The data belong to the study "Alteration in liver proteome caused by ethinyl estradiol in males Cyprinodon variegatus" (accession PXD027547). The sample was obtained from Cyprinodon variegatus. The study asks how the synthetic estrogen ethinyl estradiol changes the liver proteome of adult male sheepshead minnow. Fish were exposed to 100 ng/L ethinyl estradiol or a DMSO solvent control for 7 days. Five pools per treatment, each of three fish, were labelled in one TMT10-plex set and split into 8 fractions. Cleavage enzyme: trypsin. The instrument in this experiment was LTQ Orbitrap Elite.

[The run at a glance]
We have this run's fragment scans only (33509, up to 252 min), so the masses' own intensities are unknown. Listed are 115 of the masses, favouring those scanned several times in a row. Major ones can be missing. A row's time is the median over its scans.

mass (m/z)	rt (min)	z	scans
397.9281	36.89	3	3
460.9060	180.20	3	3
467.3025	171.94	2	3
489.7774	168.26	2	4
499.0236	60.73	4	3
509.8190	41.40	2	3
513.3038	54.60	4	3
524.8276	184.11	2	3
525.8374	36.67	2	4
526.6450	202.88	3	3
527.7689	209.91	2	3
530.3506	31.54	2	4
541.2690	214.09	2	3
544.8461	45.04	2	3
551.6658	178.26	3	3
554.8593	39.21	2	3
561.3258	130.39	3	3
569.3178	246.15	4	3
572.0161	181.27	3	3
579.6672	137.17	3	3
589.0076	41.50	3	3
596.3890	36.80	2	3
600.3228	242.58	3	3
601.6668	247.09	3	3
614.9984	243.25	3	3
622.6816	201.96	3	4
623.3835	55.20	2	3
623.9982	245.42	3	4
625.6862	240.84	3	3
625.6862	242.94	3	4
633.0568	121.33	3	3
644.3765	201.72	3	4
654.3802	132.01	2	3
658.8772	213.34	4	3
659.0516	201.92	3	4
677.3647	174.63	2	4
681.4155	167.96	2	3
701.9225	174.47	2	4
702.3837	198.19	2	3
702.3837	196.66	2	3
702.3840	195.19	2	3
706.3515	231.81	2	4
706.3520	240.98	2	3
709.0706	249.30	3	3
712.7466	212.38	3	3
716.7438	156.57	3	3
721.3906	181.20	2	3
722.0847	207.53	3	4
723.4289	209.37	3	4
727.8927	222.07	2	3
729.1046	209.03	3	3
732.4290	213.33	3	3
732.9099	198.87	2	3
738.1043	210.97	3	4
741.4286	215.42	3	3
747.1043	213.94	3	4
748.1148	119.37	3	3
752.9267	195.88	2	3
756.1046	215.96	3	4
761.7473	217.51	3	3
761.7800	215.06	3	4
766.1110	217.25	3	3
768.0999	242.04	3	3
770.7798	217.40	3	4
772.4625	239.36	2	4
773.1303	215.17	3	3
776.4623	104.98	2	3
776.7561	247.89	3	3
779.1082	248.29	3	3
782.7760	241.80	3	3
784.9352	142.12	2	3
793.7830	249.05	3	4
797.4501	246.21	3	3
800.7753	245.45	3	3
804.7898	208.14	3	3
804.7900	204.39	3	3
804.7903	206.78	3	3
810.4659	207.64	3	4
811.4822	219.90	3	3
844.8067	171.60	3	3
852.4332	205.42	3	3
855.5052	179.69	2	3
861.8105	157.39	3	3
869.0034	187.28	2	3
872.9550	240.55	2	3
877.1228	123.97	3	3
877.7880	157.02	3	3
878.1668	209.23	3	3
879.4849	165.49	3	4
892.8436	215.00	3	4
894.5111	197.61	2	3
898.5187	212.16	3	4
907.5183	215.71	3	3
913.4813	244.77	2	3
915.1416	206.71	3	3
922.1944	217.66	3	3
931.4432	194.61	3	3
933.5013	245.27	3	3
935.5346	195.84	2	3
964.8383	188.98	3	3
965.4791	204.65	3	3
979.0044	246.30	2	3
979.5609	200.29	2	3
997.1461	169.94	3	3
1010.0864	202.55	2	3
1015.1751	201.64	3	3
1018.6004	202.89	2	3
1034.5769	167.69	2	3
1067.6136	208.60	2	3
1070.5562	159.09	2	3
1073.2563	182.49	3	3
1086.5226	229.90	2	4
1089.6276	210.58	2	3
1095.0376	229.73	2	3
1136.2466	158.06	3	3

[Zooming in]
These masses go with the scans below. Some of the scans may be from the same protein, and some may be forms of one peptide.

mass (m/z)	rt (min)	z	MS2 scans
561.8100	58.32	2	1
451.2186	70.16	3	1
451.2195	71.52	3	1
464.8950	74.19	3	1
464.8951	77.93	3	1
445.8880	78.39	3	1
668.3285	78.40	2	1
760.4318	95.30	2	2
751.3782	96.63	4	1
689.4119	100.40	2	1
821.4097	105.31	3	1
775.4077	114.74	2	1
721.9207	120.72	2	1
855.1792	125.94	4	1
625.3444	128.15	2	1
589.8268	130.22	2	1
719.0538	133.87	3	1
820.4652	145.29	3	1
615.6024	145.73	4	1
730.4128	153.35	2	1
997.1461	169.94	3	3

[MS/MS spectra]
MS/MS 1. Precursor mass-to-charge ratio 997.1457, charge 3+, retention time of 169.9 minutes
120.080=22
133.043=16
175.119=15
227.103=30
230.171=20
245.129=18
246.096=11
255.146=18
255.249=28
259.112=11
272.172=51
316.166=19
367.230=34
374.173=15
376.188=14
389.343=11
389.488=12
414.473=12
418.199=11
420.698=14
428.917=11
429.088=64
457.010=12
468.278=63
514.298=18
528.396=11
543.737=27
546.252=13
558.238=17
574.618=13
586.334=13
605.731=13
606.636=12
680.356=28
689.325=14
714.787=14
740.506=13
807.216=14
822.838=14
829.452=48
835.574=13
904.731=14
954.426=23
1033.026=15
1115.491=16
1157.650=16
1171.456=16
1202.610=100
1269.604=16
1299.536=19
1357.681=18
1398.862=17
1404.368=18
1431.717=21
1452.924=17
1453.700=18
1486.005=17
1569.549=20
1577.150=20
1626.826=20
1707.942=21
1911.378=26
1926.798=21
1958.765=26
Assignment: [+229.1629]-HTPDC[+57.0215]NC[+57.0215]QGFIDLPEFPFALEPR (0.99)
From: Betaine--homocysteine S-methyltransferase 1-like (A0A3Q2CUE2)
Labelled peaks:
immonium F: 120.080
immonium C(cam): 133.043
y1: 175.119
cleaved tag: 230.171
y2-NH3: 255.146
y2: 272.172
int PFA: 316.166
b1: 367.230
int PEF: 374.173
int FID: 376.188
b5++: 420.698
b2: 468.278
y4: 514.298
b4: 680.356
int PEFPFA: 689.325
y7: 829.452
b6: 954.426
y10: 1202.610
b9: 1299.536

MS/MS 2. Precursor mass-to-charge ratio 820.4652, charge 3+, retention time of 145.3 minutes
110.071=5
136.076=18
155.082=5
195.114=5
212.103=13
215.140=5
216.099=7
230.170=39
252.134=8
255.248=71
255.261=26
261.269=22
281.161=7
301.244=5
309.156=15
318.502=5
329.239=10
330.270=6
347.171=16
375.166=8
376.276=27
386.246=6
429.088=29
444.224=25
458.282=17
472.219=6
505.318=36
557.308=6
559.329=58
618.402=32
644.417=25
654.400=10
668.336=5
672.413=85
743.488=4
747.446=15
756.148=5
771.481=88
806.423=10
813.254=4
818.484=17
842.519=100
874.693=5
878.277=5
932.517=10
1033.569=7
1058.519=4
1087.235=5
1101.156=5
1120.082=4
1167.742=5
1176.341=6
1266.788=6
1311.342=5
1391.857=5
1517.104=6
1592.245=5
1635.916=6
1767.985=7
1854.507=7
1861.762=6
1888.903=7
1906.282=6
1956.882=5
Assignment: [+229.1629]-VETIVAPPGGYLTNAEIEK[+229.1629] (0.99)
From: Alanine--glyoxylate aminotransferase (A0A3Q2GMP5)
Labelled peaks:
immonium Y: 136.076
int PG: 155.082
int PP: 195.114
int PGG: 212.103
int TI: 215.140
int TN: 216.099
cleaved tag: 230.170
int PPG: 252.134
a1: 301.244
int PPGG: 309.156
b1: 329.239
int PGGY: 375.166
y1: 376.276
b2: 458.282
int PPGGY: 472.219
y2: 505.318
b3: 559.329
y3: 618.402
a4: 644.417
b4-H2O: 654.400
b4: 672.413
a5: 743.488
y4: 747.446
b5: 771.481
y5: 818.484
b6: 842.519
y6: 932.517
y7: 1033.569

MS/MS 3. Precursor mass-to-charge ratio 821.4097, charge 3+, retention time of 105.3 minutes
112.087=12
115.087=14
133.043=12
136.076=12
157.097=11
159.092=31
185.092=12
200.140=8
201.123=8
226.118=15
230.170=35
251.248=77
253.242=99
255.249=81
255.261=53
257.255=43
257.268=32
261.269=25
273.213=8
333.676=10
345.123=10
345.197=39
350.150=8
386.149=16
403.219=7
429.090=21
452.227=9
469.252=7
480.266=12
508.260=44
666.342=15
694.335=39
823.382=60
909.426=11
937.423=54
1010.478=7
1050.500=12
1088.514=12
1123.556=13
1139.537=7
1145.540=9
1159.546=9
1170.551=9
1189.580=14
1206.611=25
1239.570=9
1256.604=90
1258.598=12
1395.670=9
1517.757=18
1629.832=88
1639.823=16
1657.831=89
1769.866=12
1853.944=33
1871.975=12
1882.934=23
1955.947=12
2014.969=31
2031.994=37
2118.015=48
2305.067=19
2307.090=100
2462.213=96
Assignment: [+229.1629]-DYWENIRPASGRPQC[+57.0215]PSLS (0.99)
From: Betaine--homocysteine S-methyltransferase 1-like (A0A3Q2CUE2)
Labelled peaks:
immonium R-NH3: 112.087
immonium C(cam): 133.043
immonium Y: 136.076
immonium W: 159.092
y2-H2O: 201.123
cleaved tag: 230.170
int C[+57.0215]PS: 345.123
b1: 345.197
int PQC[+57.0215]: 386.149
y4: 403.219
int PASGR: 469.252
a2: 480.266
b2: 508.260
a3: 666.342
b3: 694.335
b4: 823.382
a5: 909.426
b5: 937.423
b6: 1050.500
y10: 1088.514
y11: 1159.546
b7-NH3: 1189.580
b7: 1206.611
y12-NH3: 1239.570
y12: 1256.604
y13-NH3: 1395.670
y15: 1639.823
b12-NH3: 1657.831
b14-NH3: 1882.934
y18: 2118.015
precursor: 2462.213

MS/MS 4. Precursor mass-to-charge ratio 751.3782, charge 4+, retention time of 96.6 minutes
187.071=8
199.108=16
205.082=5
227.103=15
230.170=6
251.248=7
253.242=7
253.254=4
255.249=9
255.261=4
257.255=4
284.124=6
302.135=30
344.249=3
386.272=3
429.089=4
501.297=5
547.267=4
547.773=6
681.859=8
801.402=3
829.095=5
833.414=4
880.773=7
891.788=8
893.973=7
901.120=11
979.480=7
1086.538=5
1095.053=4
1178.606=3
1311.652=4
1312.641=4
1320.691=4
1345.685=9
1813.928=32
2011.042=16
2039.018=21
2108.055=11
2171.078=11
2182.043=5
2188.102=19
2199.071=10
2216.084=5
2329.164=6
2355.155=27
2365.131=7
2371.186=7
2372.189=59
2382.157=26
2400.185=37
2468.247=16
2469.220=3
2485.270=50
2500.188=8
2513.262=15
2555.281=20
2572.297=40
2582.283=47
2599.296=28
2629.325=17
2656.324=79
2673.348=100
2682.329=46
Assignment: [+229.1629]-RDYWENIRPASGRPQC[+57.0215]PSLSTPEG (0.90)
From: Betaine--homocysteine S-methyltransferase 1-like (A0A3Q2CUE2)
Labelled peaks:
y2-H2O: 187.071
y2: 205.082
cleaved tag: 230.170
y3-H2O: 284.124
y3: 302.135
b1: 386.272
b2: 501.297
b6++: 547.267
b8++: 681.859
b4-NH3: 833.414
b21+++: 901.120
b5: 979.480
b8-NH3: 1345.685
b13-NH3: 1813.928
a16: 2188.102
b16-NH3: 2199.071
b16: 2216.084
a18: 2372.189
b18-H2O: 2382.157
b18: 2400.185
a19: 2485.270
b19: 2513.262
b20-H2O: 2582.283

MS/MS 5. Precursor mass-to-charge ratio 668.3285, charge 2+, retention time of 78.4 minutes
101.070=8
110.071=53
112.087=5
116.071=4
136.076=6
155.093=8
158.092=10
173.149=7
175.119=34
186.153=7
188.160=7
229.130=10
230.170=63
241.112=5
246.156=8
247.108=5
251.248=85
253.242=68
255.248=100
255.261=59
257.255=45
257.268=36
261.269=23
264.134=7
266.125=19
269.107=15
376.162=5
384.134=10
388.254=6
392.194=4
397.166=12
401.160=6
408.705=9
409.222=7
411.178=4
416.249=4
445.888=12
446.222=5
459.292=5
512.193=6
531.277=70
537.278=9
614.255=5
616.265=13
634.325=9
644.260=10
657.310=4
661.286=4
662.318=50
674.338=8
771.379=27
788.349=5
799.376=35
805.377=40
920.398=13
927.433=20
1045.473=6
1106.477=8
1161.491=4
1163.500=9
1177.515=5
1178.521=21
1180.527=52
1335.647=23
Assignment: [+229.1629]-WDMHQYAR (0.99)
From: Betaine--homocysteine S-methyltransferase 1-like (A0A3Q2CUE2)
Labelled peaks:
immonium Q: 101.070
immonium H: 110.071
immonium R-NH3: 112.087
immonium Y: 136.076
y1-NH3: 158.092
y1: 175.119
y2-NH3: 229.130
cleaved tag: 230.170
y2: 246.156
int DMH: 384.134
a1: 388.254
y3-NH3: 392.194
int MHQ: 397.166
y3: 409.222
b1: 416.249
int DMHQ: 512.193
b2: 531.277
y4: 537.278
a3: 634.325
y5-NH3: 657.310
b3: 662.318
y5: 674.338
a4: 771.379
y6-NH3: 788.349
b4: 799.376
y6: 805.377
y7: 920.398
b5: 927.433
precursor: 1335.647

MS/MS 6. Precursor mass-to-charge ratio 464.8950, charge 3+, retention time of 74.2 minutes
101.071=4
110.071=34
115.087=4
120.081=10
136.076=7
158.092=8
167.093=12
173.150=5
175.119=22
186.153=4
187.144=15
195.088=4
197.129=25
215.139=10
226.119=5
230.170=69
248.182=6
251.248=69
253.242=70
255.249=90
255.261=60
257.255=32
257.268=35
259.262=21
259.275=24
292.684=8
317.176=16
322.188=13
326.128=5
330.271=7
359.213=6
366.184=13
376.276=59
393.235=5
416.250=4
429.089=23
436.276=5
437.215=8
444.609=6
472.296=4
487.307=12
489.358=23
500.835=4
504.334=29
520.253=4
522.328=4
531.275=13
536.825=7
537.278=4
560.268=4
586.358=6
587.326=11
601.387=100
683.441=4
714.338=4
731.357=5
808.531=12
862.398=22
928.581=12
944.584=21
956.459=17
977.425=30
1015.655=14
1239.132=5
Assignment: [+229.1629]-WDMH[+57.0215]QYAR (0.40)
From: Betaine--homocysteine S-methyltransferase 1-like (A0A3Q2CUE2), if the peptide is right
Labelled peaks:
immonium Q: 101.071
immonium H: 110.071
immonium Y: 136.076
y1-NH3: 158.092
y1: 175.119
cleaved tag: 230.170
y5++: 366.184
b1: 416.250
y4-NH3: 520.253
b2: 531.275
y4: 537.278
y5-NH3: 714.338
y5: 731.357
y6: 862.398
y7: 977.425

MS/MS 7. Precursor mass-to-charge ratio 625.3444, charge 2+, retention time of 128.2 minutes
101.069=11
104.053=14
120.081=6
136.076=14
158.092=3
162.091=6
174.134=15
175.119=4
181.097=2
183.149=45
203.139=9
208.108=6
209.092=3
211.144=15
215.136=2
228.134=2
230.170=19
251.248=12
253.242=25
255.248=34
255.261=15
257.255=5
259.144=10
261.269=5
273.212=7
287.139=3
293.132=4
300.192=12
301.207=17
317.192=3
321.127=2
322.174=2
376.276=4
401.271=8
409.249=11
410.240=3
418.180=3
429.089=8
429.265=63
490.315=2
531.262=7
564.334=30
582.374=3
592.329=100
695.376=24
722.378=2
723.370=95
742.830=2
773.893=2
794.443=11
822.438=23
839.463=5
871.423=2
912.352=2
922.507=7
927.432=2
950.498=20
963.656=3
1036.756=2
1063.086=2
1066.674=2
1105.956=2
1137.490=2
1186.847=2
Assignment: [+229.1629]-AQYMVQPLA (0.99)
From: Betaine--homocysteine S-methyltransferase 1-like (A0A3Q2CUE2)
Labelled peaks:
immonium Q: 101.069
immonium M: 104.053
immonium Y: 136.076
int PL-CO: 183.149
y2: 203.139
int PL: 211.144
int VQ: 228.134
cleaved tag: 230.170
a1: 273.212
y3: 300.192
b1: 301.207
a2: 401.271
y4-H2O: 410.240
b2: 429.265
a3: 564.334
b3: 592.329
a4: 695.376
b4: 723.370
a5: 794.443
b5: 822.438
a6: 922.507
b6: 950.498

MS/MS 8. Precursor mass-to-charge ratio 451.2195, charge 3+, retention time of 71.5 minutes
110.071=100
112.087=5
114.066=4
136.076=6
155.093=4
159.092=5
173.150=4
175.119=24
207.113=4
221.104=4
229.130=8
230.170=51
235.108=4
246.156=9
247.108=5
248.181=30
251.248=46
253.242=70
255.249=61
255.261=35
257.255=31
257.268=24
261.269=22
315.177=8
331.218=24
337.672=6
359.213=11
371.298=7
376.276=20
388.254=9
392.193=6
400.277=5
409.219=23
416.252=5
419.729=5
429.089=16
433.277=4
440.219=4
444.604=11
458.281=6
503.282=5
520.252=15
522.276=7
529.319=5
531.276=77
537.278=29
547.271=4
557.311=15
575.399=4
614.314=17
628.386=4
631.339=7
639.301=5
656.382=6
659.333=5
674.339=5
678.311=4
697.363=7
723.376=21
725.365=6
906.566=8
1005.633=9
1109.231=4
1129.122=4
Against scan 5, the neutral mass is about 15.99 Da heavier. The peaks in common include scan 5's b1, b2, y1, y2, y3, y4 and y5. Moved by the same mass: scan 5's b3 to 678.311.
Assignment: [+229.1629]-WDM[+15.9949]HQYAR (0.99)
From: Betaine--homocysteine S-methyltransferase 1-like (A0A3Q2CUE2)
Labelled peaks:
immonium H: 110.071
immonium R-NH3: 112.087
immonium Y: 136.076
immonium W: 159.092
y1: 175.119
y2-NH3: 229.130
cleaved tag: 230.170
y2: 246.156
y5++: 337.672
a1: 388.254
y3-NH3: 392.193
y3: 409.219
b1: 416.252
a2: 503.282
y4-NH3: 520.252
b2: 531.276
y4: 537.278
b3-CH4SO: 614.314
y5: 674.339
b3: 678.311

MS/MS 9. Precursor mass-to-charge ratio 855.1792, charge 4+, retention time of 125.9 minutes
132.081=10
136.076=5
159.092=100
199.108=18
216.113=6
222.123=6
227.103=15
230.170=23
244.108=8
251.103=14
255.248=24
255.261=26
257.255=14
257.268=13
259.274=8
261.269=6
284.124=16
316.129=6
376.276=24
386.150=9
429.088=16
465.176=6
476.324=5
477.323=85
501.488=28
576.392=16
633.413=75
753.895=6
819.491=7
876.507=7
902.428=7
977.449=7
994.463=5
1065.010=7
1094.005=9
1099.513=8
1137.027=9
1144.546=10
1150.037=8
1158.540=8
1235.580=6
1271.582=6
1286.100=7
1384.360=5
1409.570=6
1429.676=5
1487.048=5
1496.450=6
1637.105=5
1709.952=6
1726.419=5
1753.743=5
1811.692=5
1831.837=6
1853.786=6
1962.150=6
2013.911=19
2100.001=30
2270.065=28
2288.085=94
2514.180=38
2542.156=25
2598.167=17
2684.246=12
Assignment: DYWENIRPASGRPQC[+57.0215]PSLSTPEGWGVTK[+229.1629] (0.90)
From: Betaine--homocysteine S-methyltransferase 1-like (A0A3Q2CUE2)
Labelled peaks:
immonium Y: 136.076
immonium W: 159.092
cleaved tag: 230.170
a2: 251.103
int PEG: 284.124
y1: 376.276
int PQC[+57.0215]: 386.150
b3: 465.176
y2: 477.323
y3: 576.392
y4: 633.413
y5: 819.491
y6: 876.507
b7: 977.449
b19-NH3++: 1099.513
b20-NH3++: 1150.037
b20++: 1158.540
b22++: 1271.582
a22: 2514.180
b22: 2542.156

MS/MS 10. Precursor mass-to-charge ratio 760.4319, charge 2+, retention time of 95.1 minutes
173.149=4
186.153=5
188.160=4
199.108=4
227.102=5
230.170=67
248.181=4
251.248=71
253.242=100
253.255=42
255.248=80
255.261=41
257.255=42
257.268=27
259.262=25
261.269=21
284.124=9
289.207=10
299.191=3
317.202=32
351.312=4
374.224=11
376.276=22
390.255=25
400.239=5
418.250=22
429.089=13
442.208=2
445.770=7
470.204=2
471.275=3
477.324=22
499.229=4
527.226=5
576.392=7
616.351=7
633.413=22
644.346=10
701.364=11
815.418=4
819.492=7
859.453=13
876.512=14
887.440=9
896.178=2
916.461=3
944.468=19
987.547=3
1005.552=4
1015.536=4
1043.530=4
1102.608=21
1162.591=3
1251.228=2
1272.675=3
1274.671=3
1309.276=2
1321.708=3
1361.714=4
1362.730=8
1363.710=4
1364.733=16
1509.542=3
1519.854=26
Relative to scan 9, the neutral mass is about 1897.84 Da lighter. Recurring here: that scan's y1, y2, y3, y4, y5 and y6.
Assignment: [+229.1629]-STPEGWGVTK[+229.1629] (0.99)
From: Betaine--homocysteine S-methyltransferase 1-like (A0A3Q2CUE2)
Labelled peaks:
cleaved tag: 230.170
int PEG: 284.124
a1: 289.207
b1: 317.202
y1: 376.276
a2: 390.255
b2-H2O: 400.239
b2: 418.250
int PEGW: 470.204
y2: 477.324
int PEGWG: 527.226
y3: 576.392
a4: 616.351
y4: 633.413
b4: 644.346
b5: 701.364
y5: 819.492
a6: 859.453
y6: 876.512
b6: 887.440
b7: 944.468
y7-H2O: 987.547
y7: 1005.552
a8: 1015.536
b8: 1043.530
y8: 1102.608
precursor: 1519.854

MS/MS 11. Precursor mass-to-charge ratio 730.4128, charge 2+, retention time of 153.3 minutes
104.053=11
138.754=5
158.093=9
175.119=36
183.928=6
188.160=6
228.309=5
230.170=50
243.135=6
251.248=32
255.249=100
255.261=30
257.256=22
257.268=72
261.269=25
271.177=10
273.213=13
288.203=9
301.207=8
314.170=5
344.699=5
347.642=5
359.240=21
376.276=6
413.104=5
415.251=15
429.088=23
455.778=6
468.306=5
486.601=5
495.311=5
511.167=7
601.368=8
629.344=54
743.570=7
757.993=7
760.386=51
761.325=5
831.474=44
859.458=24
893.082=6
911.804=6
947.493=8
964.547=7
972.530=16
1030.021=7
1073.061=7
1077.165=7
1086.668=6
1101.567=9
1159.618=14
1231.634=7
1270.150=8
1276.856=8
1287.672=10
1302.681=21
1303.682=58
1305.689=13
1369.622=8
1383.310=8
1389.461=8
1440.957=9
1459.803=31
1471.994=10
Assignment: [+229.1629]-ANVDMVLEALR (0.99)
From: Alanine--glyoxylate aminotransferase (A0A3Q2GMP5)
Labelled peaks:
immonium M: 104.053
y1-NH3: 158.093
y1: 175.119
cleaved tag: 230.170
y2-NH3: 271.177
a1: 273.213
y2: 288.203
b1: 301.207
int LEA: 314.170
y3: 359.240
b2: 415.251
y5: 601.368
b4: 629.344
b5: 760.386
y7: 831.474
b6: 859.458
b7: 972.530
b8: 1101.567
y10: 1159.618

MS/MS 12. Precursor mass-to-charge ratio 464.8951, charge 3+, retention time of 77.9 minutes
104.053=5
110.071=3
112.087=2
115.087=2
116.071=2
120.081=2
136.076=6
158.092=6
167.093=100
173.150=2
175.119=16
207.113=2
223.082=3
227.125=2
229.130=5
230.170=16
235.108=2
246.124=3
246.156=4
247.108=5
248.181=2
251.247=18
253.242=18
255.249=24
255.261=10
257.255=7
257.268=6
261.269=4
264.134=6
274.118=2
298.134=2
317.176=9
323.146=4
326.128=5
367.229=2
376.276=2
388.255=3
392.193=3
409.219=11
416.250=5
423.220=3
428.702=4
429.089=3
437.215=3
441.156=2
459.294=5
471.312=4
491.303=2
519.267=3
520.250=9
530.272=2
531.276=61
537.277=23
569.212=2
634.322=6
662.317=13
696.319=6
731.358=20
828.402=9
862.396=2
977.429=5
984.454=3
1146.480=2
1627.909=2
Against scan 5, the neutral mass is about 57.02 Da heavier. Recurring here: scan 5's b1, b2, b3, y1, y2, y3 and y4. Shifted by that mass: scan 5's b5 to 984.454, y5 to 731.358, y6 to 862.396, y7 to 977.429.
Assignment: [+229.1629]-WDMH[+57.0215]QYAR (0.90)
From: Betaine--homocysteine S-methyltransferase 1-like (A0A3Q2CUE2)
Labelled peaks:
immonium M: 104.053
immonium H: 110.071
immonium R-NH3: 112.087
immonium Y: 136.076
y1-NH3: 158.092
y1: 175.119
int YA-CO: 207.113
y2-NH3: 229.130
cleaved tag: 230.170
int YA: 235.108
y2: 246.156
int MH[+57.0215]-CO: 298.134
int H[+57.0215]Q: 323.146
int MH[+57.0215]: 326.128
a1: 388.255
y3-NH3: 392.193
y3: 409.219
b1: 416.250
b4++: 428.702
int DMH[+57.0215]: 441.156
y4-H2O: 519.267
y4-NH3: 520.250
b2: 531.276
y4: 537.277
int DMH[+57.0215]Q: 569.212
a3: 634.322
b3: 662.317
y5: 731.358
y6: 862.396
y7: 977.429
b5: 984.454

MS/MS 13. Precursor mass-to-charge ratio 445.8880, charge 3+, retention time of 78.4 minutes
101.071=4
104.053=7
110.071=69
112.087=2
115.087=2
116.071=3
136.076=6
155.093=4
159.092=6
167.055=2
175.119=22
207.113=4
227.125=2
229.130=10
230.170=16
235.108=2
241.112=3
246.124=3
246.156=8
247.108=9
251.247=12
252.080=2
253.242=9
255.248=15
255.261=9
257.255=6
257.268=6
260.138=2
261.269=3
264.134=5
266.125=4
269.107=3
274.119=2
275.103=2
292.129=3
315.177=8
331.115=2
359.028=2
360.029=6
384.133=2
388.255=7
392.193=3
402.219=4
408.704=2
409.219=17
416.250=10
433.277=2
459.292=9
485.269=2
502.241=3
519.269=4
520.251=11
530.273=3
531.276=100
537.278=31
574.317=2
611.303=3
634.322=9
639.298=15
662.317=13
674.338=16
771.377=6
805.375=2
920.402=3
Same neutral mass as scan 5, in a different charge state and at about the same time. Shared peaks include that scan's b3, y1, y2, y3, y4, y5, y6 and y7.
Assignment: [+229.1629]-WDMHQYAR (0.99)
From: Betaine--homocysteine S-methyltransferase 1-like (A0A3Q2CUE2)
Labelled peaks:
immonium Q: 101.071
immonium M: 104.053
immonium H: 110.071
immonium R-NH3: 112.087
immonium Y: 136.076
immonium W: 159.092
y1: 175.119
int YA-CO: 207.113
y2-NH3: 229.130
cleaved tag: 230.170
int YA: 235.108
int MH-CO: 241.112
y2: 246.156
int QY-CO: 264.134
int HQ: 266.125
int MH: 269.107
int QY: 292.129
int DMH: 384.133
a1: 388.255
y3-NH3: 392.193
y3: 409.219
b1: 416.250
y4-H2O: 519.269
y4-NH3: 520.251
b2: 531.276
y4: 537.278
a3: 634.322
b3: 662.317
y5: 674.338
y6: 805.375
y7: 920.402

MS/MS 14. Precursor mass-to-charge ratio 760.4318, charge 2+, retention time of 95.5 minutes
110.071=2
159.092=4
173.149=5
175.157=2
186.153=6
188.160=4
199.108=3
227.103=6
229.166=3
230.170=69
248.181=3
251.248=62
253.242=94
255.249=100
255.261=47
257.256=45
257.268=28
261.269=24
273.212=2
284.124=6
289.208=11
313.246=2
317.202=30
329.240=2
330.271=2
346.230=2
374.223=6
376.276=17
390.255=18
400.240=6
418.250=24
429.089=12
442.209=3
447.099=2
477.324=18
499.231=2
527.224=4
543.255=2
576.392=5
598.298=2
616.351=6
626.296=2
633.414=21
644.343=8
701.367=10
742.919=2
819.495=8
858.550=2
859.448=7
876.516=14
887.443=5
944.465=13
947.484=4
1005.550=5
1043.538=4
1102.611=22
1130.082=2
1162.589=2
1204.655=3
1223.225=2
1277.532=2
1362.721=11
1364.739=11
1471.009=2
The same precursor as scan 10 and at about the same time. Recurring here: scan 10's y1, y2, y3, y4, y5, y6, y7 and y8.
Assignment: [+229.1629]-STPEGWGVTK[+229.1629] (0.99)
From: Betaine--homocysteine S-methyltransferase 1-like (A0A3Q2CUE2)
Labelled peaks:
immonium W: 159.092
cleaved tag: 230.170
int PEG: 284.124
a1: 289.208
b1: 317.202
y1: 376.276
a2: 390.255
b2-H2O: 400.240
b2: 418.250
y2: 477.324
int PEGWG: 527.224
y3: 576.392
a4: 616.351
int PEGWGV: 626.296
y4: 633.414
b4: 644.343
b5: 701.367
y5: 819.495
a6: 859.448
y6: 876.516
b6: 887.443
b7: 944.465
y7: 1005.550
b8: 1043.538
y8: 1102.611

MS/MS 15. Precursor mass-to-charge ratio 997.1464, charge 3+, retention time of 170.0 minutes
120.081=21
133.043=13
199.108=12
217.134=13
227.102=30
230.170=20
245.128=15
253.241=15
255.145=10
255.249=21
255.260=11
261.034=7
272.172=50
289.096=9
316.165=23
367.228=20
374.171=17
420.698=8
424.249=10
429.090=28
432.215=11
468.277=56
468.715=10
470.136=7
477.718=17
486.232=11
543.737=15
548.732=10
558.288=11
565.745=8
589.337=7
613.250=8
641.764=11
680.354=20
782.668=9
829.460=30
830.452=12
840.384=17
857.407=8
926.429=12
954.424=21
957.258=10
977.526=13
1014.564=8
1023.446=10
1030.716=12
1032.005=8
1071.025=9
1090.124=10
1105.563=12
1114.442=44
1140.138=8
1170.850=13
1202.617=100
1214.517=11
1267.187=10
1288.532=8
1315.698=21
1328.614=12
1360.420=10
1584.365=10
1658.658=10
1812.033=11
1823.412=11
The same precursor as scan 1 and at about the same time. The peaks in common include scan 1's b1, b2, b4, b5++, b6, y2, y7 and y10.
Assignment: [+229.1629]-HTPDC[+57.0215]NC[+57.0215]QGFIDLPEFPFALEPR (0.99)
From: Betaine--homocysteine S-methyltransferase 1-like (A0A3Q2CUE2)
Labelled peaks:
immonium F: 120.081
immonium C(cam): 133.043
int TP: 199.108
int FP-CO: 217.134
int PE: 227.102
cleaved tag: 230.170
int FP: 245.128
y2-NH3: 255.145
y2: 272.172
int C[+57.0215]Q: 289.096
int PFA: 316.165
b1: 367.228
int PEF: 374.171
b5++: 420.698
b2: 468.277
b6-H2O++: 468.715
b6++: 477.718
b7-H2O++: 548.732
int PFALE: 558.288
b8-NH3++: 613.250
b9-NH3++: 641.764
b4: 680.354
y7: 829.460
b5: 840.384
a6: 926.429
b6: 954.424
y9: 1105.563
b7: 1114.442
y10: 1202.617
y11: 1315.698

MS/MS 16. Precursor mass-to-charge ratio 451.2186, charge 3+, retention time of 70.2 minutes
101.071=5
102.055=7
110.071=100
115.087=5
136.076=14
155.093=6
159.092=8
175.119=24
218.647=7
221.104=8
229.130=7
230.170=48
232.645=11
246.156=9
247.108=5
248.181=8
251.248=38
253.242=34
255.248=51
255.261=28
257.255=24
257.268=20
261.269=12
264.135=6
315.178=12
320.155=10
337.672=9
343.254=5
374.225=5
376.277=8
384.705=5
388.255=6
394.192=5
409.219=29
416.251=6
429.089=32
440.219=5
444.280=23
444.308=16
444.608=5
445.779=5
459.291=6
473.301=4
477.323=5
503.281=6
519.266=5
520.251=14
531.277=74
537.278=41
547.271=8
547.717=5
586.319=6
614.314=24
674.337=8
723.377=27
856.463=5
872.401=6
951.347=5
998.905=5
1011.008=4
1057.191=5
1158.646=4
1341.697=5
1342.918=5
The same precursor as scan 8. Recurring here: scan 8's b1, b2, y1, y2, y3, y4, y5 and y5++.
Assignment: [+229.1629]-WDM[+15.9949]HQYAR (0.99)
From: Betaine--homocysteine S-methyltransferase 1-like (A0A3Q2CUE2)
Labelled peaks:
immonium Q: 101.071
immonium H: 110.071
immonium Y: 136.076
immonium W: 159.092
y1: 175.119
y2-NH3: 229.130
cleaved tag: 230.170
y2: 246.156
y5++: 337.672
a1: 388.255
y3: 409.219
b1: 416.251
a2: 503.281
y4-H2O: 519.266
y4-NH3: 520.251
b2: 531.277
y4: 537.278
b3-CH4SO: 614.314
y5: 674.337
y7-CH4SO: 872.401

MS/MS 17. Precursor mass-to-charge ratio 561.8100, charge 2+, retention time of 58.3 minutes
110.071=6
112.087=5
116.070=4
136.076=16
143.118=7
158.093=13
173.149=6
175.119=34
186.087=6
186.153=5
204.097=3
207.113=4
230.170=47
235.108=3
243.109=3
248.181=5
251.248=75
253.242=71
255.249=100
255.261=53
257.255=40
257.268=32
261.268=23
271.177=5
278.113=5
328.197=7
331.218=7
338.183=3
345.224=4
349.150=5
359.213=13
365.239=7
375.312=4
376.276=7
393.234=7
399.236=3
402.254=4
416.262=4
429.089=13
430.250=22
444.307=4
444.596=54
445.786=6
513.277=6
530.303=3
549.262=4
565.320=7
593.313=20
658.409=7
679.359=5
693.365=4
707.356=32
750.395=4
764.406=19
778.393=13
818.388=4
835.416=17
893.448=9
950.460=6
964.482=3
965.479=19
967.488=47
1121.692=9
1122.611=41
Assignment: [+229.1629]-EAYNAGIR (0.99)
From: Betaine--homocysteine S-methyltransferase 1-like (A0A3Q2CUE2)
Labelled peaks:
immonium R-NH3: 112.087
immonium Y: 136.076
y1-NH3: 158.093
y1: 175.119
cleaved tag: 230.170
int NAG: 243.109
y2-NH3: 271.177
y3-NH3: 328.197
a1: 331.218
y3: 345.224
int AYN: 349.150
b1: 359.213
y4-NH3: 399.236
a2: 402.254
y4: 416.262
b2: 430.250
y5-NH3: 513.277
y5: 530.303
a3: 565.320
b3: 593.313
a4: 679.359
y6: 693.365
b4: 707.356
a5: 750.395
y7: 764.406
b5: 778.393
b6-NH3: 818.388
b6: 835.416
precursor: 1122.611

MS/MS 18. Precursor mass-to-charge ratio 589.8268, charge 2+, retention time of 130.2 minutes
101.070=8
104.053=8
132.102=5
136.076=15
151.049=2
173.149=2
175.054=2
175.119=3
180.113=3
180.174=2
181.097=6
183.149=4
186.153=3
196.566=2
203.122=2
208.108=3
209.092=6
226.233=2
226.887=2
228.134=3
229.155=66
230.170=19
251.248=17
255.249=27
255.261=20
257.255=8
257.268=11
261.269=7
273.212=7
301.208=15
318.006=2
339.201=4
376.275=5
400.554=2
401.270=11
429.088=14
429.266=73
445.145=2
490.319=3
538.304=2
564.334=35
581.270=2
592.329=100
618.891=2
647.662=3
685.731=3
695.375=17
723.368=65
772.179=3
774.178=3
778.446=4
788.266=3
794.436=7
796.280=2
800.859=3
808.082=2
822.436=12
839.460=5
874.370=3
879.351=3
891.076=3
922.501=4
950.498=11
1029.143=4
Compared with scan 7, the neutral mass is about 71.04 Da lighter. The peaks in common include that scan's b1, b2, b3, b4, b5 and b6. Moved by the same mass: that scan's y2 to 132.102 (y1 here), y3 to 229.155 (y2 here).
Assignment: [+229.1629]-AQYMVQPL (0.99)
From: Betaine--homocysteine S-methyltransferase 1-like (A0A3Q2CUE2)
Labelled peaks:
immonium Q: 101.070
immonium M: 104.053
y1: 132.102
immonium Y: 136.076
int VQ: 228.134
y2: 229.155
cleaved tag: 230.170
a1: 273.212
b1: 301.208
y3-H2O: 339.201
a2: 401.270
b2: 429.266
a3: 564.334
b3: 592.329
a4: 695.375
b4: 723.368
b5: 822.436
a6: 922.501
b6: 950.498

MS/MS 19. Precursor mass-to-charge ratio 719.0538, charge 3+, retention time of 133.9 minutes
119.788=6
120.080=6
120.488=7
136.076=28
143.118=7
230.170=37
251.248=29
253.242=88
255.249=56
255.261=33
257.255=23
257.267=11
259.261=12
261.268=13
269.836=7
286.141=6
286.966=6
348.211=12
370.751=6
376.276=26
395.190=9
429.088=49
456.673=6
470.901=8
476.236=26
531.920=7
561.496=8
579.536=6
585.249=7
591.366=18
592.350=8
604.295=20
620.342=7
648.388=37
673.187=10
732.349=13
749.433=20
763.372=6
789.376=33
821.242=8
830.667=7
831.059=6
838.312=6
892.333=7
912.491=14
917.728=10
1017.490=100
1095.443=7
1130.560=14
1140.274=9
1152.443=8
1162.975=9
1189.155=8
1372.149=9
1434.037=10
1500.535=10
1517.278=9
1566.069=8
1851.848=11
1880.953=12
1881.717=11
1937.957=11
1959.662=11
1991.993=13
Assignment: [+229.1629]-MDQQGIDILYTGSQK[+229.1629] (0.99)
From: Alanine--glyoxylate aminotransferase (A0A3Q2GMP5)
Labelled peaks:
immonium Y: 136.076
cleaved tag: 230.170
int GID: 286.141
y1: 376.276
b2: 476.236
y3: 591.366
b3: 604.295
y4: 648.388
b4: 732.349
y5: 749.433
b5: 789.376
y6: 912.491
b7: 1017.490
b8: 1130.560

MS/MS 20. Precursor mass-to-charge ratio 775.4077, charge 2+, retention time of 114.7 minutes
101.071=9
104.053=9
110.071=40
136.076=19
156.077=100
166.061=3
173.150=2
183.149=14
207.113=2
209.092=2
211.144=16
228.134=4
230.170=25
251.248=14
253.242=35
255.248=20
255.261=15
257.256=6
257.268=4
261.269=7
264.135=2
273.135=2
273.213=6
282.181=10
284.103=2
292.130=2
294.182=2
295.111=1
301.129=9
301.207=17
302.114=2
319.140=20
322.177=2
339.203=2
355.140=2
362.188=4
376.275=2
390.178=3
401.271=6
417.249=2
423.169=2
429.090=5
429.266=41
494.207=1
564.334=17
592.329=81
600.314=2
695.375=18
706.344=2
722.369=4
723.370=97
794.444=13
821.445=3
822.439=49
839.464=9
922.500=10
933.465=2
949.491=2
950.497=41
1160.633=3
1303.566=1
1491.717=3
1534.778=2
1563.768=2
Compared with scan 7, this peptide measures about 300.13 Da heavier. Shared peaks include that scan's b1, b2, b3, b4, b5 and b6. Shifted by that mass: scan 7's y3 to 600.314 (y5 here).
Assignment: [+229.1629]-AQYMVQPLAYH (0.99)
From: Betaine--homocysteine S-methyltransferase 1-like (A0A3Q2CUE2)
Labelled peaks:
immonium Q: 101.071
immonium M: 104.053
immonium H: 110.071
immonium Y: 136.076
y1: 156.077
int PL-CO: 183.149
int PL: 211.144
int VQ: 228.134
cleaved tag: 230.170
int QY-CO: 264.135
a1: 273.213
int PLA: 282.181
int QY: 292.130
int YM: 295.111
y2-H2O: 301.129
b1: 301.207
y2: 319.140
int QPL: 339.203
y3: 390.178
a2: 401.271
int QYM: 423.169
b2: 429.266
a3: 564.334
b3: 592.329
y5: 600.314
a4: 695.375
b4-NH3: 706.344
b4: 723.370
a5: 794.444
b5: 822.439
a6: 922.500
b6-NH3: 933.465
b6: 950.497
b8: 1160.633

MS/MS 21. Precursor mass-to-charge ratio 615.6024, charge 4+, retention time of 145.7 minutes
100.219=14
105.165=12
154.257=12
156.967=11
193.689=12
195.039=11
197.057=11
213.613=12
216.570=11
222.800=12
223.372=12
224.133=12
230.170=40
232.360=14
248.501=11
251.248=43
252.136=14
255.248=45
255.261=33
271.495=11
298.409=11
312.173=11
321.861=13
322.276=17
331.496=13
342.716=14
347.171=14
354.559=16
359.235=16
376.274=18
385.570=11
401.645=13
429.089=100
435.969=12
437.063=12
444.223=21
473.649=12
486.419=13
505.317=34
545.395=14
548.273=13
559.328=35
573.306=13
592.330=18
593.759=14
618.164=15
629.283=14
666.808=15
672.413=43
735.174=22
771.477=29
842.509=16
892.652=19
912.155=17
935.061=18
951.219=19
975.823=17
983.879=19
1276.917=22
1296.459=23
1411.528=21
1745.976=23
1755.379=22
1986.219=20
Same neutral mass as scan 2, at another charge and at about the same time. Recurring here: that scan's b3, b4, b5, b6, y1 and y2.
Assignment: [+229.1629]-VETIVAPPGGYLTNAEIEK[+229.1629] (0.90)
From: Alanine--glyoxylate aminotransferase (A0A3Q2GMP5)
Labelled peaks:
cleaved tag: 230.170
y1: 376.274
y2: 505.317
b3: 559.328
b4: 672.413
b5: 771.477
b6: 842.509

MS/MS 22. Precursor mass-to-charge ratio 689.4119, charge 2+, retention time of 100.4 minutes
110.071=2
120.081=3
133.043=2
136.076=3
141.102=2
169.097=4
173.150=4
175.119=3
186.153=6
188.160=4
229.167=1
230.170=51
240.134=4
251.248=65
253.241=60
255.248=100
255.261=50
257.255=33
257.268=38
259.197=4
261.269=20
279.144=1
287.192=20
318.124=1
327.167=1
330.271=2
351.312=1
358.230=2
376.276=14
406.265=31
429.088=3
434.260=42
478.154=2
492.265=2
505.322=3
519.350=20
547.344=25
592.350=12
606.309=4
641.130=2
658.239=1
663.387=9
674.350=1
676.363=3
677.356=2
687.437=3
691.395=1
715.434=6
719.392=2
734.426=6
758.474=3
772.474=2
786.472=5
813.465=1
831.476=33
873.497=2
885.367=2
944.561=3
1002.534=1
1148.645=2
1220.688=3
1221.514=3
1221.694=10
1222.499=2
Assignment: [+229.1629]-GFLPAASEK[+229.1629] (0.99)
From: Betaine--homocysteine S-methyltransferase 1-like (A0A3Q2CUE2)
Labelled peaks:
immonium F: 120.081
cleaved tag: 230.170
int PAA: 240.134
a1: 259.197
b1: 287.192
int PAAS: 327.167
y1: 376.276
a2: 406.265
b2: 434.260
y2: 505.322
a3: 519.350
b3: 547.344
y3: 592.350
y4: 663.387
a5: 687.437
b5: 715.434
y5: 734.426
a6: 758.474
b6: 786.472
y6-H2O: 813.465
y6: 831.476
b7: 873.497
y7: 944.561

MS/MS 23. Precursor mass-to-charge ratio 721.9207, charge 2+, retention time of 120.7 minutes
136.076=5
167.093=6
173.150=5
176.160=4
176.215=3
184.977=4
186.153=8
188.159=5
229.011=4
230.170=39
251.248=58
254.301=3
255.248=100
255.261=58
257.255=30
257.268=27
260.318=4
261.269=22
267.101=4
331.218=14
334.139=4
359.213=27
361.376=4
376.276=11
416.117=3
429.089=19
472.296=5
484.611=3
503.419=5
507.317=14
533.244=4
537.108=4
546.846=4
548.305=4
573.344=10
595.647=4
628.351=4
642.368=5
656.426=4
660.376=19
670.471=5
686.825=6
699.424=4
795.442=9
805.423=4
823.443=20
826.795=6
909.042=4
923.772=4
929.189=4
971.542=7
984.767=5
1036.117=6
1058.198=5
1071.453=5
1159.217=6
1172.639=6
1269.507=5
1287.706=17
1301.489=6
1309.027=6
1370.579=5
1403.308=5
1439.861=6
Assignment: [+229.1629]-EITSYIMK[+229.1629] (0.99)
From: Alanine--glyoxylate aminotransferase (A0A3Q2GMP5)
Labelled peaks:
immonium Y: 136.076
cleaved tag: 230.170
a1: 331.218
b1: 359.213
y1: 376.276
b2: 472.296
y2: 507.317
b3: 573.344
b4-H2O: 642.368
b4: 660.376
a5: 795.442
b5-H2O: 805.423
b5: 823.443
y6: 971.542

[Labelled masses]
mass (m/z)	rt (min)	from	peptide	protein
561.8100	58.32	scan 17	[+229.1629]-EAYNAGIR	Betaine--homocysteine S-methyltransferase 1-like (A0A3Q2CUE2)
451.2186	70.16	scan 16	[+229.1629]-WDM[+15.9949]HQYAR	Betaine--homocysteine S-methyltransferase 1-like (A0A3Q2CUE2)
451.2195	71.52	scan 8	[+229.1629]-WDM[+15.9949]HQYAR	Betaine--homocysteine S-methyltransferase 1-like (A0A3Q2CUE2)
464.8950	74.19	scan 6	[+229.1629]-WDMH[+57.0215]QYAR (only a guess)	Betaine--homocysteine S-methyltransferase 1-like (A0A3Q2CUE2), if the peptide is right
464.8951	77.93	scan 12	[+229.1629]-WDMH[+57.0215]QYAR	Betaine--homocysteine S-methyltransferase 1-like (A0A3Q2CUE2)
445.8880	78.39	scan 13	[+229.1629]-WDMHQYAR	Betaine--homocysteine S-methyltransferase 1-like (A0A3Q2CUE2)
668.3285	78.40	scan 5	[+229.1629]-WDMHQYAR	Betaine--homocysteine S-methyltransferase 1-like (A0A3Q2CUE2)
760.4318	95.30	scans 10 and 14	[+229.1629]-STPEGWGVTK[+229.1629]	Betaine--homocysteine S-methyltransferase 1-like (A0A3Q2CUE2)
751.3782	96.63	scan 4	[+229.1629]-RDYWENIRPASGRPQC[+57.0215]PSLSTPEG	Betaine--homocysteine S-methyltransferase 1-like (A0A3Q2CUE2)
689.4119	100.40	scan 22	[+229.1629]-GFLPAASEK[+229.1629]	Betaine--homocysteine S-methyltransferase 1-like (A0A3Q2CUE2)
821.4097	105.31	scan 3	[+229.1629]-DYWENIRPASGRPQC[+57.0215]PSLS	Betaine--homocysteine S-methyltransferase 1-like (A0A3Q2CUE2)
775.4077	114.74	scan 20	[+229.1629]-AQYMVQPLAYH	Betaine--homocysteine S-methyltransferase 1-like (A0A3Q2CUE2)
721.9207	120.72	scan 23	[+229.1629]-EITSYIMK[+229.1629]	Alanine--glyoxylate aminotransferase (A0A3Q2GMP5)
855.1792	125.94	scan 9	DYWENIRPASGRPQC[+57.0215]PSLSTPEGWGVTK[+229.1629]	Betaine--homocysteine S-methyltransferase 1-like (A0A3Q2CUE2)
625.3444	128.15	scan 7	[+229.1629]-AQYMVQPLA	Betaine--homocysteine S-methyltransferase 1-like (A0A3Q2CUE2)
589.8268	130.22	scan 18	[+229.1629]-AQYMVQPL	Betaine--homocysteine S-methyltransferase 1-like (A0A3Q2CUE2)
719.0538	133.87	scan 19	[+229.1629]-MDQQGIDILYTGSQK[+229.1629]	Alanine--glyoxylate aminotransferase (A0A3Q2GMP5)
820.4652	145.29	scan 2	[+229.1629]-VETIVAPPGGYLTNAEIEK[+229.1629]	Alanine--glyoxylate aminotransferase (A0A3Q2GMP5)
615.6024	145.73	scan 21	[+229.1629]-VETIVAPPGGYLTNAEIEK[+229.1629]	Alanine--glyoxylate aminotransferase (A0A3Q2GMP5)
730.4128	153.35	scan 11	[+229.1629]-ANVDMVLEALR	Alanine--glyoxylate aminotransferase (A0A3Q2GMP5)
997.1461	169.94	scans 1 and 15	[+229.1629]-HTPDC[+57.0215]NC[+57.0215]QGFIDLPEFPFALEPR	Betaine--homocysteine S-methyltransferase 1-like (A0A3Q2CUE2)

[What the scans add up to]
- Scans 1, 3, 4, 5, 7, 8, 9, 10, 12, 13, 14, 15, 16, 17, 18, 20 and 22: 11 peptides of Betaine--homocysteine S-methyltransferase 1-like (A0A3Q2CUE2). These scans cover residues 235-267, 272-287, 312-320 and 342-370 of its 401 residues. Scan 6 may belong here too.
- Scans 2, 11, 19, 21 and 23: 4 peptides of Alanine--glyoxylate aminotransferase (A0A3Q2GMP5). These scans cover residues 121-139, 193-207, 333-340 and 370-380 of its 391 residues.